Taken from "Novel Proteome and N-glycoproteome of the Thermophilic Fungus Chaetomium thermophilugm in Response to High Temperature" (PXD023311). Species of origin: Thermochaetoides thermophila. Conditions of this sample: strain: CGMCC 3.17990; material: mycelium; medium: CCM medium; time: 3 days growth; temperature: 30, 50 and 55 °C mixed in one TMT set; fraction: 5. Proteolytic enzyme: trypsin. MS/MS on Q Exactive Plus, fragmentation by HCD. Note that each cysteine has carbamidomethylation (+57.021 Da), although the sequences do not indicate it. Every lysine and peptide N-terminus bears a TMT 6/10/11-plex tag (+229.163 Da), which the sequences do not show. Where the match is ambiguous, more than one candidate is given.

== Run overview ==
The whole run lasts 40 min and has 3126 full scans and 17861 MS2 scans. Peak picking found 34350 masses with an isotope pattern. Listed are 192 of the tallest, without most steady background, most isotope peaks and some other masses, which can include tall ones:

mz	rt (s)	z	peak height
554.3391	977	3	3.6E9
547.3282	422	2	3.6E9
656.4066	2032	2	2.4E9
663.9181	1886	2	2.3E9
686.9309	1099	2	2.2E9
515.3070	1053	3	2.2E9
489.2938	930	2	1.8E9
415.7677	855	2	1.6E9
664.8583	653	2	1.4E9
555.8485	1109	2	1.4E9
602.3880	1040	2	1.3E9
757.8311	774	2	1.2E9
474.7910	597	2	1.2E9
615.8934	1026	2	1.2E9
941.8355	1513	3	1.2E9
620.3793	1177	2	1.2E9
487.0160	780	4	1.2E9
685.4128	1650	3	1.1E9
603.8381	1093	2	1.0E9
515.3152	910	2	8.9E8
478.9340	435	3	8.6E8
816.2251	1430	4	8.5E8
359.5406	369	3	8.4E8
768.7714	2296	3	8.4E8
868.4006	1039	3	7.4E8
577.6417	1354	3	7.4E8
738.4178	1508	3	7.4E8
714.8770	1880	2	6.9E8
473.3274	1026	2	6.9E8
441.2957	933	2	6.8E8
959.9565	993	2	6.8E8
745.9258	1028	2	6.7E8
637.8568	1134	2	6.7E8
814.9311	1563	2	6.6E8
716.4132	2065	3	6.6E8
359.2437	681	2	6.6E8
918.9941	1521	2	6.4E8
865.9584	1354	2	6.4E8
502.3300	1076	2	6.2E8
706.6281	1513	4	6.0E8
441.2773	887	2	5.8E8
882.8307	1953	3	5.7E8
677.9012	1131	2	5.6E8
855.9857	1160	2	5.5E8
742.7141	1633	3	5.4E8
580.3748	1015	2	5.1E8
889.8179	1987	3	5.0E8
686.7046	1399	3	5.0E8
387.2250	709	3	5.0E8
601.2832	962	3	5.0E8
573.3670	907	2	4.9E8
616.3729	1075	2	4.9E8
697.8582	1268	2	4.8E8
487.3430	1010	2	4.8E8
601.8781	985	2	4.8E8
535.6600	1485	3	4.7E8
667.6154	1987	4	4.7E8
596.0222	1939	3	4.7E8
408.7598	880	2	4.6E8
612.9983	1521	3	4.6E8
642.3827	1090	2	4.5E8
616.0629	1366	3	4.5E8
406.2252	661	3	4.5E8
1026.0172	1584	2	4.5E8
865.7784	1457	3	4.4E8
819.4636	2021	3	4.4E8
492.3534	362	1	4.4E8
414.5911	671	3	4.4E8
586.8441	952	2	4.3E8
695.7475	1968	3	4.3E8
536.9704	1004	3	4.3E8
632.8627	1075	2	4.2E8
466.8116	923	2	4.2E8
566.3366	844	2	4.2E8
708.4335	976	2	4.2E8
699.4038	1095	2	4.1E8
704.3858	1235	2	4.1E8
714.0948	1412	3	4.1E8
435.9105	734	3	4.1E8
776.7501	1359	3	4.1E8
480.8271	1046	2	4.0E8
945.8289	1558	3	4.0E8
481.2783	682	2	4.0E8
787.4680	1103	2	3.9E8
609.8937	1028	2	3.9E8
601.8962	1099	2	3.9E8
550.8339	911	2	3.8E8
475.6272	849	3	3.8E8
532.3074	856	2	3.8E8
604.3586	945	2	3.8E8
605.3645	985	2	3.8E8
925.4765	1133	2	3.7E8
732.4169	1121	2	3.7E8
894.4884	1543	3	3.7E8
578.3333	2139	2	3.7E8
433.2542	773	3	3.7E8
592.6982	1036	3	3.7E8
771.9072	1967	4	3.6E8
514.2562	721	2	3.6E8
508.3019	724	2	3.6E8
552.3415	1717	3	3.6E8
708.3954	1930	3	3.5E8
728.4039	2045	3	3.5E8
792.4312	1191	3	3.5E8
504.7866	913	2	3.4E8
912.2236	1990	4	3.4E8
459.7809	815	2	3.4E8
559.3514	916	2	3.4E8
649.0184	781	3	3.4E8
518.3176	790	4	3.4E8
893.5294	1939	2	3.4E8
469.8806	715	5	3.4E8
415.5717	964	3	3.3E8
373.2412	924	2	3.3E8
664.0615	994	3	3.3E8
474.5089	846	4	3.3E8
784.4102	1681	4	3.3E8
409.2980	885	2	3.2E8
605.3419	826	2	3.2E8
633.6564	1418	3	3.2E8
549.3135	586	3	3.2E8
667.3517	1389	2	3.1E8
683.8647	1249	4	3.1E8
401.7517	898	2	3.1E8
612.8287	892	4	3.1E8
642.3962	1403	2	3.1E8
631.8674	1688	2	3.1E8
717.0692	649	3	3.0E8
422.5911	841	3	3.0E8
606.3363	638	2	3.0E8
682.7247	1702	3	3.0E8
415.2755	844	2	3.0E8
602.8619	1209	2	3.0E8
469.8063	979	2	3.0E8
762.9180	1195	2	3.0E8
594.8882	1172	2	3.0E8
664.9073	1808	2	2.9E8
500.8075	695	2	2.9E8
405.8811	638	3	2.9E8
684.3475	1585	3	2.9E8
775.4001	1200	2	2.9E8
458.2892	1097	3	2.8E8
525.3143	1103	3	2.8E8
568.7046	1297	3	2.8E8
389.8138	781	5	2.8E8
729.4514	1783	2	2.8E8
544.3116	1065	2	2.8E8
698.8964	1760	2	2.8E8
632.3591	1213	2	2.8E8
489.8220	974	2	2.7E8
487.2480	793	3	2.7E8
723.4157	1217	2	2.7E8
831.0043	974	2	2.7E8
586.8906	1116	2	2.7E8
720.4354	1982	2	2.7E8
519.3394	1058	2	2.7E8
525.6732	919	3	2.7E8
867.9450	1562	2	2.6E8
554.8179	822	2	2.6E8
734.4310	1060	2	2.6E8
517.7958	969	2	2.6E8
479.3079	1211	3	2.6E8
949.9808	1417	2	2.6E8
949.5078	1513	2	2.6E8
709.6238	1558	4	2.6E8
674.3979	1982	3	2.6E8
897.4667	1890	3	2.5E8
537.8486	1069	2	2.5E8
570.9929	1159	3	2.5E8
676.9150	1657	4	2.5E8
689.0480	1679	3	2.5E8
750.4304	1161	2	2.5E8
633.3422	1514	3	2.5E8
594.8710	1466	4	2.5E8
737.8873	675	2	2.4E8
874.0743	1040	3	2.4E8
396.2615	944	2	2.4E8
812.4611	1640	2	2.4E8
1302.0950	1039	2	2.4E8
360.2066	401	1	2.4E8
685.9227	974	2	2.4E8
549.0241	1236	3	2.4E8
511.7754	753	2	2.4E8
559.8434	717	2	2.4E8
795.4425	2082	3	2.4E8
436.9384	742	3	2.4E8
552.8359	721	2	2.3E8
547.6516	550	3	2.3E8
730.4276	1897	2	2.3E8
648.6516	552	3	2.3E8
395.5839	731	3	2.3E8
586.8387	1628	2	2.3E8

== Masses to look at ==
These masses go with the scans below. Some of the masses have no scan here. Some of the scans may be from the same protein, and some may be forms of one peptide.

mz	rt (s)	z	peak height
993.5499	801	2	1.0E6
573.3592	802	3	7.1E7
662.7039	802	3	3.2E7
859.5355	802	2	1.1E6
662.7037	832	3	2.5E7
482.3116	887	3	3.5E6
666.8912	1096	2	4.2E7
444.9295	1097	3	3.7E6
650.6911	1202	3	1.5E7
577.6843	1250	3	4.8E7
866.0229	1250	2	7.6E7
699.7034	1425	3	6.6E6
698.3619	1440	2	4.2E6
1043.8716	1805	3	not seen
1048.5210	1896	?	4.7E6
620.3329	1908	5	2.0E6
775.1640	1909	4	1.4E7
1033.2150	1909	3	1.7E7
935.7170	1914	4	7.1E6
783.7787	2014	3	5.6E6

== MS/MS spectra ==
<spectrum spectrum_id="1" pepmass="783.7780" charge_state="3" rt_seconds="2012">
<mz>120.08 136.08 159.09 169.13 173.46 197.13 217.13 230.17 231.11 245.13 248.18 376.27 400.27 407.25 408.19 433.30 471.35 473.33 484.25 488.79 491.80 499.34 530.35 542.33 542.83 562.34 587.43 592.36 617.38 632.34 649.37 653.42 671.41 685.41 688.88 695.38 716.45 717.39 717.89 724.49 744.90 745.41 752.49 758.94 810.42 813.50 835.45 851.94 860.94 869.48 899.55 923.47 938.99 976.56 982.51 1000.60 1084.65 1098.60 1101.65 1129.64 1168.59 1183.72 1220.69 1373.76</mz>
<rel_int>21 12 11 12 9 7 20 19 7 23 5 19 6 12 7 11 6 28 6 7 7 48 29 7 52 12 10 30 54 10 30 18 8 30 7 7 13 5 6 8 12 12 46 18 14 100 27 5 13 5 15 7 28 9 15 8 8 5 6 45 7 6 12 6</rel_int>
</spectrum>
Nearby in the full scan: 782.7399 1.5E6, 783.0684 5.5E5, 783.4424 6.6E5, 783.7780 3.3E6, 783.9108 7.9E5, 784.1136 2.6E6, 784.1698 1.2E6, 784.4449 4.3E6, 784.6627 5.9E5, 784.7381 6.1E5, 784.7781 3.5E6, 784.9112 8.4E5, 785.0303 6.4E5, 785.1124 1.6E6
Best hit: LGVPGVFTEPFYPVSGPK - near certain, 99%
From: Glutamate--cysteine ligase (CTHT_0052390, G0SDN3, Chaetomium thermophilum)
Interpreted peaks: 120.08 -> F immonium; 136.08 -> Y immonium; 169.13 -> internal VP-CO; 197.13 -> internal VP; 217.13 -> internal PF-CO; 230.17 -> intact tag; 245.13 -> internal PF; 376.27 -> y1; 400.27 -> b2; 407.25 -> y6^2; 408.19 -> internal PFY; 471.35 -> a3; 473.33 -> y2; 488.79 -> y7^2; 499.34 -> b3; 530.35 -> y3; 617.38 -> y4; 653.42 -> b5; 716.45 -> y5; 724.49 -> a6; 752.49 -> b6; 813.50 -> y6; 899.55 -> b7; 976.56 -> y7; 1000.60 -> b8; 1101.65 -> a9; 1129.64 -> b9; 1220.69 -> y9; 1373.76 -> b11

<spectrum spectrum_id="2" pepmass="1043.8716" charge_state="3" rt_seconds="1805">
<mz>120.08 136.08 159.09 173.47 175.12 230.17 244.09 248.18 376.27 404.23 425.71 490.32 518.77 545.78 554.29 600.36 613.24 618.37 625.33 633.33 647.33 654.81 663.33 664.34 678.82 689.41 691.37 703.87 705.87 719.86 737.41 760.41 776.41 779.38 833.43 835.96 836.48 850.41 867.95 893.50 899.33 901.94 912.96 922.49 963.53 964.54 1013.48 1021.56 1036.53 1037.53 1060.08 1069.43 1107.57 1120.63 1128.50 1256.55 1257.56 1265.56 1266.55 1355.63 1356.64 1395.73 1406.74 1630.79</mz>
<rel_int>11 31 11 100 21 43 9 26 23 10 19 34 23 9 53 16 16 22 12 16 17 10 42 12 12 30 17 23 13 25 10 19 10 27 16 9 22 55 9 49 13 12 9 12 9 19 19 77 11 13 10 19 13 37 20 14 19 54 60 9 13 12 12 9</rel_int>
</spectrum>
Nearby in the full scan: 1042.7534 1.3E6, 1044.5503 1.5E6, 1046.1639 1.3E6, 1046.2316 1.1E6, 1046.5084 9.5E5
Best hit: no peptide assigned

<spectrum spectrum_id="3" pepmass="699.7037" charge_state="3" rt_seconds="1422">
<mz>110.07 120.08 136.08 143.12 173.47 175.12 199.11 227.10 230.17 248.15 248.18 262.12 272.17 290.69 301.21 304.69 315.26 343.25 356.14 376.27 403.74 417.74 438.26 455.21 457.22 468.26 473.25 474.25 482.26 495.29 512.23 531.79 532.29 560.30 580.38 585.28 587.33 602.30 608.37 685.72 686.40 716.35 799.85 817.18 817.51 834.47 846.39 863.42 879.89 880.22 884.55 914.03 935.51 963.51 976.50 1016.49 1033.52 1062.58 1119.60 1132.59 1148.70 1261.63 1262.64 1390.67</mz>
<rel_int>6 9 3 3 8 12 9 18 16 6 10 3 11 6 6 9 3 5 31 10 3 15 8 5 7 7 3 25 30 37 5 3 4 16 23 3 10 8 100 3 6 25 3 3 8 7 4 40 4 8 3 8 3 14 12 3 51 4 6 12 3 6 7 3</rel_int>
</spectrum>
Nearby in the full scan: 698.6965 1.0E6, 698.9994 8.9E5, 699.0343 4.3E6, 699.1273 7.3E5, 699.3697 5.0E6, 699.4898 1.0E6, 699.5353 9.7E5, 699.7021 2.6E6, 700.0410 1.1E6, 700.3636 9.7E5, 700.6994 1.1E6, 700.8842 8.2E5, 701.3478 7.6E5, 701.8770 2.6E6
Best hit: AHGLPEEVGLFNQPMAR at M+2 - near certain, 99%
From: Uncharacterized protein (CTHT_0002860, G0RZG3, Chaetomium thermophilum)
Interpreted peaks: 110.07 -> H immonium; 120.08 -> F immonium; 175.12 -> y1; 199.11 -> internal PE-CO; 227.10 -> internal PE; 230.17 -> intact tag; 248.15 -> b3^2; 262.12 -> internal FN; 301.21 -> b1; 304.69 -> b4^2; 356.14 -> internal PEE; 417.74 -> b6^2; 438.26 -> b2; 455.21 -> internal PEEV; 457.22 -> y4-NH3; 473.25 -> b7-H2O^2; 474.25 -> y4; 482.26 -> b7^2; 495.29 -> b3; 512.23 -> internal PEEVG; 531.79 -> b8^2; 532.29 -> b8^2 13C; 560.30 -> b9^2; 580.38 -> a4; 585.28 -> y5-NH3; 602.30 -> y5; 608.37 -> b4; 716.35 -> y6; 834.47 -> b6; 846.39 -> y7-NH3; 863.42 -> y7; 935.51 -> a7; 963.51 -> b7; 976.50 -> y8; 1016.49 -> y9-NH3; 1033.52 -> y9; 1062.58 -> b8; 1119.60 -> b9; 1132.59 -> y10; 1261.63 -> y11; 1262.64 -> y11 13C; 1390.67 -> y12

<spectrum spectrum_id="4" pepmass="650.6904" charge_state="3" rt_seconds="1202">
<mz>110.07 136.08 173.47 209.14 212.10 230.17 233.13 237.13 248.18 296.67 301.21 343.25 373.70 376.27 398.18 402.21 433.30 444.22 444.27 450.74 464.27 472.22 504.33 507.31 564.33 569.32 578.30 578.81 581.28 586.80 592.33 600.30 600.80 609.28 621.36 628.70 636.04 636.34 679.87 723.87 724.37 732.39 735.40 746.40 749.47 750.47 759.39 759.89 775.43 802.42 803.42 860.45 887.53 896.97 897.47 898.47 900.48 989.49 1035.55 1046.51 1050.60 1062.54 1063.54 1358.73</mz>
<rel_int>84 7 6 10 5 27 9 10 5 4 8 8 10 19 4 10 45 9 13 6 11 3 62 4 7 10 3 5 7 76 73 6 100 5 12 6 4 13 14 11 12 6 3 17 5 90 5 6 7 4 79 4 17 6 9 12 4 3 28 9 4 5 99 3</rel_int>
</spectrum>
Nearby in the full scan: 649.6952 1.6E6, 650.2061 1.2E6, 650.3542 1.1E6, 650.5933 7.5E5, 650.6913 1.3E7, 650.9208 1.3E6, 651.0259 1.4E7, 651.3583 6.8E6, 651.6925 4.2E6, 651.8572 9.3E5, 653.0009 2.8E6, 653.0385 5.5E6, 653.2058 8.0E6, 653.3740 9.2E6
Best hit: AYQPGGPYHVFAGK - near certain, 99%
From: Putative heme binding protein (CTHT_0052070, G0SDK1, Chaetomium thermophilum)
Interpreted peaks: 110.07 -> H immonium; 136.08 -> Y immonium; 209.14 -> internal HV-CO; 212.10 -> internal PGG; 230.17 -> intact tag; 237.13 -> internal HV; 301.21 -> b1; 376.27 -> y1; 398.18 -> internal PYH; 433.30 -> y2; 444.27 -> y6^2; 464.27 -> b2; 472.22 -> internal PGGPY; 504.33 -> y3; 564.33 -> a3; 592.33 -> b3; 600.80 -> b9^2; 609.28 -> internal PGGPYH; 679.87 -> y11^2; 723.87 -> b11^2; 724.37 -> b11^2 13C; 735.40 -> y12-NH3^2; 746.40 -> b5; 750.47 -> y5; 759.39 -> b12^2; 759.89 -> b12^2 13C; 775.43 -> a6; 803.42 -> b6; 887.53 -> y6; 900.48 -> b7; 1035.55 -> a8; 1046.51 -> b8-NH3; 1050.60 -> y7; 1063.54 -> b8; 1358.73 -> y11

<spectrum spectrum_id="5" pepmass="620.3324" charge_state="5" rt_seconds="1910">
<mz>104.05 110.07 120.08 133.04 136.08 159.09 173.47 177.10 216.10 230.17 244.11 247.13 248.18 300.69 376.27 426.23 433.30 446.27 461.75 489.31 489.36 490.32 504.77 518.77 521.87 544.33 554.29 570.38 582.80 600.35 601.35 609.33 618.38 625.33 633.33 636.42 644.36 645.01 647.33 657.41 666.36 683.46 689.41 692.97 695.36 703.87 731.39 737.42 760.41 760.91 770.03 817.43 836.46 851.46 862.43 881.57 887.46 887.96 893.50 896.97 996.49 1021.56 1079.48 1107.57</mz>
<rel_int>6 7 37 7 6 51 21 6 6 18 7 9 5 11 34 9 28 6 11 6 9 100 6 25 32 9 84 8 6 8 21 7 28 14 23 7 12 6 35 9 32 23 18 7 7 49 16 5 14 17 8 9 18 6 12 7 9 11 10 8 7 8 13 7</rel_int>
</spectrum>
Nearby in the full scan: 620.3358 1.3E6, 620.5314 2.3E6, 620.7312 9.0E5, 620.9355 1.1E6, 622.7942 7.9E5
Best hit: IEQHNANAWLLNTGWVGAGFAQGGK - near certain, 99%
From: Phosphoenolpyruvate carboxykinase (ATP) (CTHT_0044390, G0S935, Chaetomium thermophilum)
Interpreted peaks: 110.07 -> H immonium; 120.08 -> F immonium; 159.09 -> W immonium; 216.10 -> internal NT; 230.17 -> intact tag; 244.11 -> internal GW; 376.27 -> y1; 426.23 -> b5^2; 433.30 -> y2; 461.75 -> b6^2; 490.32 -> y3; 518.77 -> b7^2; 554.29 -> b8^2; 600.35 -> b3; 601.35 -> y4-NH3; 618.38 -> y4; 647.33 -> b9^2; 689.41 -> y5; 695.36 -> b10-NH3^2; 703.87 -> b10^2; 737.42 -> b4; 760.41 -> b11^2; 760.91 -> b11^2 13C; 817.43 -> b12^2; 851.46 -> b5; 887.46 -> b14-H2O^2; 887.96 -> b14-H2O^2 13C; 893.50 -> y7; 1021.56 -> y9; 1107.57 -> b8

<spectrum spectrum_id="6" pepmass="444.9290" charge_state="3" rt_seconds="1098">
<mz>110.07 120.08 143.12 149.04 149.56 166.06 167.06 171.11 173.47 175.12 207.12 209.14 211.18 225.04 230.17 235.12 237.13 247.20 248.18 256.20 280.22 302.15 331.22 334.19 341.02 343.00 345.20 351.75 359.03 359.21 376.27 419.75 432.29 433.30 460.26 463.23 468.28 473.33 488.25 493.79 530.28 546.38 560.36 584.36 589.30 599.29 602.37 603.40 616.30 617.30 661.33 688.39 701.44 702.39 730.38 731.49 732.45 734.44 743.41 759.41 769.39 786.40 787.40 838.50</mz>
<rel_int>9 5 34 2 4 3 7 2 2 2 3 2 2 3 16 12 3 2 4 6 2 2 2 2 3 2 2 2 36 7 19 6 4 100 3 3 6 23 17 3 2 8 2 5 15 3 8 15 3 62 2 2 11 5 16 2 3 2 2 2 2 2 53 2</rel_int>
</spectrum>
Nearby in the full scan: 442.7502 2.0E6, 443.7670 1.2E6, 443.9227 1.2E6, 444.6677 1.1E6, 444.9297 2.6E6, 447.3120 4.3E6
Best hit: EEELGIGK - near certain, 99%
From: Cytochrome c oxidase assembly protein COX16, mitochondrial (CTHT_0014460, G0S1Q7, Chaetomium thermophilum)
Interpreted peaks: 143.12 -> internal LG-CO; 171.11 -> internal LG; 230.17 -> intact tag; 331.22 -> a1; 359.21 -> b1; 376.27 -> y1; 433.30 -> y2; 460.26 -> a2; 488.25 -> b2; 546.38 -> y3; 589.30 -> a3; 599.29 -> b3-H2O; 603.40 -> y4; 617.30 -> b3; 702.39 -> a4; 730.38 -> b4; 759.41 -> a5; 769.39 -> b5-H2O; 787.40 -> b5

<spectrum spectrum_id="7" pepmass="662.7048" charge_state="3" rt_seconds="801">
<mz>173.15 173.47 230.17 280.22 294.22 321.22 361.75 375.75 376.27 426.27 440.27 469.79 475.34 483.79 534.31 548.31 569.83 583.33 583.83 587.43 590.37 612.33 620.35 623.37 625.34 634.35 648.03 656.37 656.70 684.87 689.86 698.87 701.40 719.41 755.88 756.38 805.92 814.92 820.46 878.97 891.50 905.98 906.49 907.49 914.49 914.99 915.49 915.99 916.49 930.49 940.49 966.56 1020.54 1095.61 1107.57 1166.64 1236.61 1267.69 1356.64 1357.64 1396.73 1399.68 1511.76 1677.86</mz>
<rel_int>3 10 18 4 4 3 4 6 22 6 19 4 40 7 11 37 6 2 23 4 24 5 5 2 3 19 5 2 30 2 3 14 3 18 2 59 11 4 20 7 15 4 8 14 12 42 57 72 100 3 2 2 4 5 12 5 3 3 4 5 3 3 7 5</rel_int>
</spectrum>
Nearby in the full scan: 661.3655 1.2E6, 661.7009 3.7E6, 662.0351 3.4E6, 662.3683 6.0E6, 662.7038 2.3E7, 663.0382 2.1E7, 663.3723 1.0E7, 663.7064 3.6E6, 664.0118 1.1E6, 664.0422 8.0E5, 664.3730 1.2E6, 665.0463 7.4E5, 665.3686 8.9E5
Best hit: KYESEATEDVK - near certain, 99%
From: Phosphoenolpyruvate carboxykinase (ATP) (CTHT_0044390, G0S935, Chaetomium thermophilum)
Interpreted peaks: 230.17 -> intact tag; 294.22 -> b1^2; 375.75 -> b2^2; 376.27 -> y1; 440.27 -> b3^2; 475.34 -> y2; 483.79 -> b4^2; 548.31 -> b5^2; 583.83 -> b6^2; 587.43 -> b1; 590.37 -> y3; 625.34 -> b7-H2O^2; 634.35 -> b7^2; 656.70 -> precursor-H2O^3; 689.86 -> b8-H2O^2; 698.87 -> b8^2; 701.40 -> y4-H2O; 719.41 -> y4; 756.38 -> b9^2; 805.92 -> b10^2; 820.46 -> y5; 891.50 -> y6; 966.56 -> b4; 1020.54 -> y7; 1095.61 -> b5; 1107.57 -> y8; 1166.64 -> b6; 1236.61 -> y9; 1267.69 -> b7; 1396.73 -> b8; 1399.68 -> y10; 1511.76 -> b9

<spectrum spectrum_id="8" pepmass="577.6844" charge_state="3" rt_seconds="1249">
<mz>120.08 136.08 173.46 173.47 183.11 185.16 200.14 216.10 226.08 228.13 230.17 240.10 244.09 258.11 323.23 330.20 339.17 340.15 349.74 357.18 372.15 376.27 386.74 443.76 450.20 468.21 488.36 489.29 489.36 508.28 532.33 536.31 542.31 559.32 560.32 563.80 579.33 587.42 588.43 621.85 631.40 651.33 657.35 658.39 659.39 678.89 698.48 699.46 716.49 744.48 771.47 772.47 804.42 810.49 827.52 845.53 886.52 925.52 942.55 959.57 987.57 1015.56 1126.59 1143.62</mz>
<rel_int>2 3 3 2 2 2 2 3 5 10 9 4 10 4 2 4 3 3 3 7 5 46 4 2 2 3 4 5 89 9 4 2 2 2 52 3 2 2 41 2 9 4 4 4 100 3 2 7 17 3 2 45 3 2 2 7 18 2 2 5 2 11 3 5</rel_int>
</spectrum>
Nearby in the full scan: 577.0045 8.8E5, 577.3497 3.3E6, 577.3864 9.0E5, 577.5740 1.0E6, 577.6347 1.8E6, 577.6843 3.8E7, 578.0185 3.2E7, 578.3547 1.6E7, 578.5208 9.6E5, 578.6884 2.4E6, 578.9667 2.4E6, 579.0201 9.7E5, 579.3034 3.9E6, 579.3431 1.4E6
Best hit: GTTAVLNEQVIK - near certain, 99%
From: proteasome endopeptidase complex (CTHT_0054640, G0SBS7, Chaetomium thermophilum)
Interpreted peaks: 200.14 -> internal LN-CO; 216.10 -> internal NE-CO; 226.08 -> internal NE-H2O; 228.13 -> internal LN; 230.17 -> intact tag; 240.10 -> internal EQ-H2O; 244.09 -> internal NE; 258.11 -> internal EQ; 339.17 -> internal LNE-H2O; 357.18 -> internal LNE; 372.15 -> internal NEQ; 376.27 -> y1; 489.29 -> b3; 489.36 -> y2; 532.33 -> a4; 542.31 -> b4-H2O; 560.32 -> b4; 588.43 -> y3; 631.40 -> a5; 659.39 -> b5; 698.48 -> y4-H2O; 699.46 -> y4-NH3; 716.49 -> y4; 744.48 -> a6; 772.47 -> b6; 827.52 -> y5-H2O; 845.53 -> y5; 886.52 -> b7; 942.55 -> y6-NH3; 959.57 -> y6; 987.57 -> a8; 1015.56 -> b8; 1126.59 -> b9-NH3; 1143.62 -> b9

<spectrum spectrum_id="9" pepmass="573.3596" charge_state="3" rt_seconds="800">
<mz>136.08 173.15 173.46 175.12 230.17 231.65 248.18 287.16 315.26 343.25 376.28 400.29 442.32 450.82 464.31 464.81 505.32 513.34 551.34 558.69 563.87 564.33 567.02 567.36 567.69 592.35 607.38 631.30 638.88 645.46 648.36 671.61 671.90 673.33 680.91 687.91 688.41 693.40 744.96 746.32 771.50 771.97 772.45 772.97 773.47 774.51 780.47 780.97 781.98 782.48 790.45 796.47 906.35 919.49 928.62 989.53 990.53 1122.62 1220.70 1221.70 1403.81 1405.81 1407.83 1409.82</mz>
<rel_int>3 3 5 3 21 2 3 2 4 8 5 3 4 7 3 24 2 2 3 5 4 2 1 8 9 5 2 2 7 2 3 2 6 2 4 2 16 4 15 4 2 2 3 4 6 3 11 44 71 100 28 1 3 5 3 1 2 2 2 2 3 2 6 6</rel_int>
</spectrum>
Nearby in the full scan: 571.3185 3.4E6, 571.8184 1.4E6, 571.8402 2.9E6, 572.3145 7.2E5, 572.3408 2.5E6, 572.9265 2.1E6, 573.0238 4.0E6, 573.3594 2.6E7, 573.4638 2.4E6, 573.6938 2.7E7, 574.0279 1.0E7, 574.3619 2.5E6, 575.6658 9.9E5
Best hit: IVKEPTSEK - near certain, 99%
From: Phosphoenolpyruvate carboxykinase (ATP) (CTHT_0044390, G0S935, Chaetomium thermophilum)
Interpreted peaks: 230.17 -> intact tag; 315.26 -> a1; 343.25 -> b1; 376.28 -> y1; 400.29 -> b3^2; 442.32 -> b2; 464.81 -> b4^2; 505.32 -> y2; 513.34 -> b5^2; 563.87 -> b6^2; 567.36 -> precursor-H2O^3; 567.69 -> precursor-H2O^3 13C; 592.35 -> y3; 607.38 -> b7^2; 638.88 -> y7^2; 671.90 -> b8^2; 688.41 -> y8^2; 693.40 -> y4; 772.45 -> y5-H2O; 790.45 -> y5; 919.49 -> y6; 928.62 -> b4

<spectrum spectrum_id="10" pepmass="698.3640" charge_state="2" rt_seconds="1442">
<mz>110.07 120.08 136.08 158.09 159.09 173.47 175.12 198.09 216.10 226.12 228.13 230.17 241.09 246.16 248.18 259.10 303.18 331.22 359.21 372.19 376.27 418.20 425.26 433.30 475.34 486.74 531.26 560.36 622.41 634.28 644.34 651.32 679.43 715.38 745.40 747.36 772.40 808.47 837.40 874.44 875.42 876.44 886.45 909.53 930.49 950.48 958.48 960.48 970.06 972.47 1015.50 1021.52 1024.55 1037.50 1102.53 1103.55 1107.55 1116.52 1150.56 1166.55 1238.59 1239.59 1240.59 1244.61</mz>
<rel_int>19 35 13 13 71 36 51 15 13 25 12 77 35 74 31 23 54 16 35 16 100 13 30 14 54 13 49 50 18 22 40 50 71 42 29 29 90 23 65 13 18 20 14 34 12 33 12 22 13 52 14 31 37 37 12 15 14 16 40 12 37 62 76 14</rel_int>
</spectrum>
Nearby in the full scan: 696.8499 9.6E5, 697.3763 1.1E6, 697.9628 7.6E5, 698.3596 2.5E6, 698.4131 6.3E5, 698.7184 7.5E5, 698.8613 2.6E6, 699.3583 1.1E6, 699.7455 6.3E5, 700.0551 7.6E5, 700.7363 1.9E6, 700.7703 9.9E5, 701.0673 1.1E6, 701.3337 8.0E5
Best hit: EYEWIAEAR - very likely, 90%
From: Structural maintenance of chromosomes protein (CTHT_0033000, G0S5H7, Chaetomium thermophilum)
Interpreted peaks: 136.08 -> Y immonium; 158.09 -> y1-NH3; 159.09 -> W immonium; 175.12 -> y1; 230.17 -> intact tag; 246.16 -> y2; 331.22 -> a1; 359.21 -> b1; 651.32 -> b3; 745.40 -> y6; 837.40 -> b4; 874.44 -> y7; 950.48 -> b5; 1021.52 -> b6; 1037.50 -> y8; 1150.56 -> b7

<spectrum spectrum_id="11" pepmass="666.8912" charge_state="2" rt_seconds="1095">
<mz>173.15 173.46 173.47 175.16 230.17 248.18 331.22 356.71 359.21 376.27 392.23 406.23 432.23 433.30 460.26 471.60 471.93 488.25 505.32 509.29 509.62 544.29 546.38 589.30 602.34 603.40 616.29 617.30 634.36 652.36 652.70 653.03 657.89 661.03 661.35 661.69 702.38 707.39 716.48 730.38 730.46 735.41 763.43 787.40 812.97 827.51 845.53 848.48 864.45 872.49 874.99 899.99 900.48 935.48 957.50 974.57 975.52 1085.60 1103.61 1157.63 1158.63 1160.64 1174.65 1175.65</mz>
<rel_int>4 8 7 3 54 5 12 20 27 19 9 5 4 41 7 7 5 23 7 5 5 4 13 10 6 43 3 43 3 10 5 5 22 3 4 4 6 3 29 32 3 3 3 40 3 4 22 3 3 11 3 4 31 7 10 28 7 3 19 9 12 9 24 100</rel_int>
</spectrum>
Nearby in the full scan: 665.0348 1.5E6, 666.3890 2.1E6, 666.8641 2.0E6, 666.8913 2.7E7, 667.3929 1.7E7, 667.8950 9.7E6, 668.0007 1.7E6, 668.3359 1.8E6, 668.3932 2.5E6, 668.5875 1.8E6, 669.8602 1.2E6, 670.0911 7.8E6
Same neutral mass as scan 6, at another charge and at about the same time. Shared peaks include that scan's b2, b3, b4, b5, y1, y2, y3 and y4.
Best hit: EEELGIGK - near certain, 99%
From: Cytochrome c oxidase assembly protein COX16, mitochondrial (CTHT_0014460, G0S1Q7, Chaetomium thermophilum)
Interpreted peaks: 230.17 -> intact tag; 331.22 -> a1; 359.21 -> b1; 376.27 -> y1; 433.30 -> y2; 460.26 -> a2; 488.25 -> b2; 546.38 -> y3; 589.30 -> a3; 603.40 -> y4; 617.30 -> b3; 657.89 -> precursor-H2O^2; 702.38 -> a4; 716.48 -> y5; 730.38 -> b4; 787.40 -> b5; 827.51 -> y6-H2O; 845.53 -> y6; 872.49 -> a6; 900.48 -> b6; 957.50 -> b7; 974.57 -> y7

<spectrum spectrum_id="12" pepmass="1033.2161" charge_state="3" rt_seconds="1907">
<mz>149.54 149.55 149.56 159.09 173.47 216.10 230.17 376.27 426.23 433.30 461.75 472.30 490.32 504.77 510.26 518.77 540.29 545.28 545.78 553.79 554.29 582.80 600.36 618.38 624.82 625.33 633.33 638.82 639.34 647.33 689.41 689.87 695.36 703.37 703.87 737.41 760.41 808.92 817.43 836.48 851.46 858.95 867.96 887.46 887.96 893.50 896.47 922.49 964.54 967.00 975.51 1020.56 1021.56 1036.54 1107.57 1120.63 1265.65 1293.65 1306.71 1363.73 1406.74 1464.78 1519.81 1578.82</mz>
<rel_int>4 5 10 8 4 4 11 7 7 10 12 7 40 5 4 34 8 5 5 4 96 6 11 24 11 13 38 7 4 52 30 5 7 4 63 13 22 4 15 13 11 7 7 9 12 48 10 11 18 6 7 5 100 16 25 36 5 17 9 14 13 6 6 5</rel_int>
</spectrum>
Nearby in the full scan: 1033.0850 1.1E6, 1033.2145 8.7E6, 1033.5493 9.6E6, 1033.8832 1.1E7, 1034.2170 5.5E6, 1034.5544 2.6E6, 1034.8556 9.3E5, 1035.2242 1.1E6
The same neutral mass as scan 5, in a different charge state and at about the same time. Recurring here: that scan's b12^2, y1, y2, y3, y4, y5, y7 and y9.
Best hit: IEQHNANAWLLNTGWVGAGFAQGGK - near certain, 99%
From: Phosphoenolpyruvate carboxykinase (ATP) (CTHT_0044390, G0S935, Chaetomium thermophilum)
Interpreted peaks: 159.09 -> W immonium; 216.10 -> internal NT; 230.17 -> intact tag; 376.27 -> y1; 426.23 -> b5^2; 433.30 -> y2; 461.75 -> b6^2; 472.30 -> b2; 490.32 -> y3; 510.26 -> b7-NH3^2; 518.77 -> b7^2; 545.28 -> b8-H2O^2; 545.78 -> b8-NH3^2; 554.29 -> b8^2; 600.36 -> b3; 618.38 -> y4; 638.82 -> b9-NH3^2; 647.33 -> b9^2; 689.41 -> y5; 695.36 -> b10-NH3^2; 703.87 -> b10^2; 737.41 -> b4; 760.41 -> b11^2; 808.92 -> b12-NH3^2; 817.43 -> b12^2; 836.48 -> y6; 851.46 -> b5; 858.95 -> b13-H2O^2; 867.96 -> b13^2; 887.46 -> b14-H2O^2; 887.96 -> b14-NH3^2; 893.50 -> y7; 896.47 -> b14^2; 922.49 -> b6; 964.54 -> y8; 1021.56 -> y9; 1036.54 -> b7; 1107.57 -> b8; 1120.63 -> y10; 1265.65 -> a9; 1293.65 -> b9; 1306.71 -> y11; 1363.73 -> y12; 1406.74 -> b10; 1464.78 -> y13; 1519.81 -> b11; 1578.82 -> y14

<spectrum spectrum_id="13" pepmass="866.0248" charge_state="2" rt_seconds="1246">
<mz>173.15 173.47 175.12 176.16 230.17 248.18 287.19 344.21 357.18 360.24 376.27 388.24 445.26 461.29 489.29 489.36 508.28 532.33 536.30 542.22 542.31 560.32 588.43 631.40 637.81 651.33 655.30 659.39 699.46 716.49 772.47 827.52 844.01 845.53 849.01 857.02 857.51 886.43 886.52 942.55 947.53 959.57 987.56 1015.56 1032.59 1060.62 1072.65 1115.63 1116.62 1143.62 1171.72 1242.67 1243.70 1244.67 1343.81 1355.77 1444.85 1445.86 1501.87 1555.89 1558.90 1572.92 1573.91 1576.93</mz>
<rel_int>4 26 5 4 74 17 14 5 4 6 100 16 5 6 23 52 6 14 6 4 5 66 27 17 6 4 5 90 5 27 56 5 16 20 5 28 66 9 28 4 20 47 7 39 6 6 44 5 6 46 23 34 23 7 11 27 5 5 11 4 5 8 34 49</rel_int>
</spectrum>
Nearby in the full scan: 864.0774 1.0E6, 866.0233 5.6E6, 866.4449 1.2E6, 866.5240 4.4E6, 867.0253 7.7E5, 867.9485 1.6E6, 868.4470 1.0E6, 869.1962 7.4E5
Same neutral mass as scan 8, at another charge and at about the same time. The peaks in common include that scan's b8, b9, y1, y2, y3, y4, y5 and y6.
Best hit: GTTAVLNEQVIK - near certain, 99%
From: proteasome endopeptidase complex (CTHT_0054640, G0SBS7, Chaetomium thermophilum)
Interpreted peaks: 230.17 -> intact tag; 287.19 -> b1; 357.18 -> internal LNE; 360.24 -> a2; 376.27 -> y1; 388.24 -> b2; 461.29 -> a3; 489.29 -> b3; 489.36 -> y2; 532.33 -> a4; 542.31 -> b4-H2O; 560.32 -> b4; 588.43 -> y3; 631.40 -> a5; 659.39 -> b5; 699.46 -> y4-NH3; 716.49 -> y4; 772.47 -> b6; 827.52 -> y5-H2O; 845.53 -> y5; 857.02 -> precursor-H2O^2; 857.51 -> precursor-NH3^2; 886.52 -> b7; 942.55 -> y6-NH3; 959.57 -> y6; 987.56 -> a8; 1015.56 -> b8; 1072.65 -> y7; 1115.63 -> a9; 1116.62 -> a9 13C; 1143.62 -> b9; 1171.72 -> y8; 1343.81 -> y10; 1355.77 -> b11; 1444.85 -> y11; 1445.86 -> y11 13C

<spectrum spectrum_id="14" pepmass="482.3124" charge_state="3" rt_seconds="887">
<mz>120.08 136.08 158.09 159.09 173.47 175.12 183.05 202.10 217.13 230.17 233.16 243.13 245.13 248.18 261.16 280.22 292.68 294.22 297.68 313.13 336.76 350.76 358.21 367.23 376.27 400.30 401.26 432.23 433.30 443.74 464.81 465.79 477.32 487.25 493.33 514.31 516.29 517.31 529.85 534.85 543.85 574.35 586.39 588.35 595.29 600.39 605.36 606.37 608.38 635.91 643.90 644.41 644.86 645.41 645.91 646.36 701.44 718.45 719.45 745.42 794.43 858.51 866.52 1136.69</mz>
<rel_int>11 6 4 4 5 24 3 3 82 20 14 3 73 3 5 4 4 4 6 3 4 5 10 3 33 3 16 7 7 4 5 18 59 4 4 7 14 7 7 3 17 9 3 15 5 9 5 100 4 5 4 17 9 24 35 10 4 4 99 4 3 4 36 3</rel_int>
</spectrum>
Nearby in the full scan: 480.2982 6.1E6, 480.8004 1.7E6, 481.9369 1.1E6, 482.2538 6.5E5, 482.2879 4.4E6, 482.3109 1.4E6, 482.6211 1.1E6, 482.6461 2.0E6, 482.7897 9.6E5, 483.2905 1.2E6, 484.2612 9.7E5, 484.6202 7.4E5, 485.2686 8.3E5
Best hit: KLVEGTLAR - very likely, 90%
From: Transferase-like protein (CTHT_0021630, G0S3K9, Chaetomium thermophilum)
Interpreted peaks: 158.09 -> y1-NH3; 175.12 -> y1; 230.17 -> intact tag; 294.22 -> b1^2; 350.76 -> b2^2; 400.30 -> b3^2; 464.81 -> b4^2; 493.33 -> b5^2; 517.31 -> y5; 534.85 -> b6-H2O^2; 543.85 -> b6^2; 600.39 -> b7^2; 635.91 -> b8^2; 745.42 -> y7; 858.51 -> y8

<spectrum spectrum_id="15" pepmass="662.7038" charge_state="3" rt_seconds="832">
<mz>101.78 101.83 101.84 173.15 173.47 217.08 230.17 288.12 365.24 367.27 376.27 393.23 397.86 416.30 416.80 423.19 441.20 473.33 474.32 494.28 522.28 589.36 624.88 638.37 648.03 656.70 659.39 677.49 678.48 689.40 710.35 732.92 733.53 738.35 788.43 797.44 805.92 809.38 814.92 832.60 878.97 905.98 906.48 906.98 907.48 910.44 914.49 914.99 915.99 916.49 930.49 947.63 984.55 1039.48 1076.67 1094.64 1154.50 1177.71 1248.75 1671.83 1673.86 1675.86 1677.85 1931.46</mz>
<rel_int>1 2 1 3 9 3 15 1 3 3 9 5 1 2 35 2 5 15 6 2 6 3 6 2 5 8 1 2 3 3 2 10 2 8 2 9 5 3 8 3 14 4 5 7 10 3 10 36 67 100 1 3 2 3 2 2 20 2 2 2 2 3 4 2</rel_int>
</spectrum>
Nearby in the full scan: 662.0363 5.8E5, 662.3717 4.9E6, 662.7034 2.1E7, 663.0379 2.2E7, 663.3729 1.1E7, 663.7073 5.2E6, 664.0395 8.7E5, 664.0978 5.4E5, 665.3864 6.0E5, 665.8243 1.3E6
Best hit: YESEATEDVKK - near certain, 99%
From: Phosphoenolpyruvate carboxykinase (ATP) (CTHT_0044390, G0S935, Chaetomium thermophilum)
Interpreted peaks: 230.17 -> intact tag; 288.12 -> internal SEA; 365.24 -> a1; 367.27 -> y2^2; 376.27 -> y1; 393.23 -> b1; 416.80 -> y3^2; 474.32 -> y4^2; 494.28 -> a2; 522.28 -> b2; 589.36 -> y6^2; 624.88 -> y7^2; 656.70 -> precursor-H2O^3; 689.40 -> y8^2; 710.35 -> a4; 732.92 -> y9^2; 733.53 -> y2; 738.35 -> b4; 788.43 -> y10-H2O^2; 797.44 -> y10^2; 805.92 -> b10^2; 809.38 -> b5; 832.60 -> y3; 910.44 -> b6; 947.63 -> y4; 1039.48 -> b7; 1076.67 -> y5; 1154.50 -> b8; 1177.71 -> y6; 1248.75 -> y7

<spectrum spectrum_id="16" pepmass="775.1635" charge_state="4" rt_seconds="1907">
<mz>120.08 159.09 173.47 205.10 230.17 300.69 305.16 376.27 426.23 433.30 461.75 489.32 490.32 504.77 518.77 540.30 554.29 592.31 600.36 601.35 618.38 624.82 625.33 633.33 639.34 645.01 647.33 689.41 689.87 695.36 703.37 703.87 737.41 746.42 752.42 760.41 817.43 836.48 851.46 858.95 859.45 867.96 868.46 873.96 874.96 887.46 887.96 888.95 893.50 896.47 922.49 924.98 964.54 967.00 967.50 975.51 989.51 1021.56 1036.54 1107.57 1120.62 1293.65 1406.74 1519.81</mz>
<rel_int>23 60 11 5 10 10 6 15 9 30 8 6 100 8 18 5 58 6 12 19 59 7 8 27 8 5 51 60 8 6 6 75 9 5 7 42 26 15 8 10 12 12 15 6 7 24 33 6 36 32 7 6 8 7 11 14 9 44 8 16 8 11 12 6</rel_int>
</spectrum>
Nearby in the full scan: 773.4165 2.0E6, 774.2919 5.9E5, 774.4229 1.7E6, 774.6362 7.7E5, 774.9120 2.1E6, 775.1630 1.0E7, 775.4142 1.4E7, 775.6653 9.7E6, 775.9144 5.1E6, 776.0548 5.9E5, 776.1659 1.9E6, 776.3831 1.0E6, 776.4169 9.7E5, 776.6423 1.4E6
Same neutral mass as scan 5, at another charge and at about the same time. Shared peaks include that scan's b12^2, y1, y2, y3, y4, y5, y7 and y9.
Best hit: IEQHNANAWLLNTGWVGAGFAQGGK - near certain, 99%
From: Phosphoenolpyruvate carboxykinase (ATP) (CTHT_0044390, G0S935, Chaetomium thermophilum)
Interpreted peaks: 120.08 -> F immonium; 159.09 -> W immonium; 205.10 -> internal GF; 230.17 -> intact tag; 376.27 -> y1; 426.23 -> b5^2; 433.30 -> y2; 461.75 -> b6^2; 490.32 -> y3; 518.77 -> b7^2; 554.29 -> b8^2; 600.36 -> b3; 601.35 -> y4-NH3; 618.38 -> y4; 625.33 -> y22^4; 647.33 -> b9^2; 689.41 -> y5; 695.36 -> b10-NH3^2; 703.87 -> b10^2; 737.41 -> b4; 760.41 -> b11^2; 817.43 -> b12^2; 836.48 -> y6; 851.46 -> b5; 858.95 -> b13-H2O^2; 859.45 -> b13-H2O^2 13C; 867.96 -> b13^2; 868.46 -> b13^2 13C; 887.46 -> b14-H2O^2; 887.96 -> b14-NH3^2; 893.50 -> y7; 896.47 -> b14^2; 922.49 -> b6; 964.54 -> y8; 989.51 -> b15^2; 1021.56 -> y9; 1036.54 -> b7; 1107.57 -> b8; 1120.62 -> y10; 1293.65 -> b9; 1406.74 -> b10; 1519.81 -> b11

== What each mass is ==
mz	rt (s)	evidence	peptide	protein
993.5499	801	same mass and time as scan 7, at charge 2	KYESEATEDVK	Phosphoenolpyruvate carboxykinase (ATP) (G0S935)
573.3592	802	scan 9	IVKEPTSEK	Phosphoenolpyruvate carboxykinase (ATP) (G0S935)
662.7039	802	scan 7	KYESEATEDVK	Phosphoenolpyruvate carboxykinase (ATP) (G0S935)
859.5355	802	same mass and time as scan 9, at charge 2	IVKEPTSEK	Phosphoenolpyruvate carboxykinase (ATP) (G0S935)
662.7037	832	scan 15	YESEATEDVKK	Phosphoenolpyruvate carboxykinase (ATP) (G0S935)
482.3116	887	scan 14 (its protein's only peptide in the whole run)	KLVEGTLAR	Transferase-like protein (G0S3K9) (rests on one peptide)
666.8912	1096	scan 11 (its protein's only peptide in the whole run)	EEELGIGK	Cytochrome c oxidase assembly protein COX16, mitochondrial (G0S1Q7) (rests on one peptide)
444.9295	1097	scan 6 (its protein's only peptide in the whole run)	EEELGIGK	Cytochrome c oxidase assembly protein COX16, mitochondrial (G0S1Q7) (rests on one peptide)
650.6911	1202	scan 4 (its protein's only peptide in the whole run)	AYQPGGPYHVFAGK	Putative heme binding protein (G0SDK1) (rests on one peptide)
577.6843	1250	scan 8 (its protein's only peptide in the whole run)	GTTAVLNEQVIK	proteasome endopeptidase complex (G0SBS7) (rests on one peptide)
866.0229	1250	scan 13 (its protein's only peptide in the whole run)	GTTAVLNEQVIK	proteasome endopeptidase complex (G0SBS7) (rests on one peptide)
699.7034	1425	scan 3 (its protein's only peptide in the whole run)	AHGLPEEVGLFNQPMAR at M+2	Uncharacterized protein (G0RZG3) (rests on one peptide)
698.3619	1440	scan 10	EYEWIAEAR	Structural maintenance of chromosomes protein (G0S5H7)
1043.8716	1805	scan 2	unknown	-
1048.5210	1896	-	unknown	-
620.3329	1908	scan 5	IEQHNANAWLLNTGWVGAGFAQGGK	Phosphoenolpyruvate carboxykinase (ATP) (G0S935)
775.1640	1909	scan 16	IEQHNANAWLLNTGWVGAGFAQGGK	Phosphoenolpyruvate carboxykinase (ATP) (G0S935)
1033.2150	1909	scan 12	IEQHNANAWLLNTGWVGAGFAQGGK	Phosphoenolpyruvate carboxykinase (ATP) (G0S935)
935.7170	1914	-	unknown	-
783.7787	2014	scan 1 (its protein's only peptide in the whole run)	LGVPGVFTEPFYPVSGPK	Glutamate--cysteine ligase (G0SDN3) (rests on one peptide)

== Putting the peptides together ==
- Scans 5, 7, 9, 12, 15 and 16: 4 peptides of Phosphoenolpyruvate carboxykinase (ATP) (CTHT_0044390, G0S935, Chaetomium thermophilum). These scans cover residues 125-133, 478-502 and 578-589 of its 594 residues.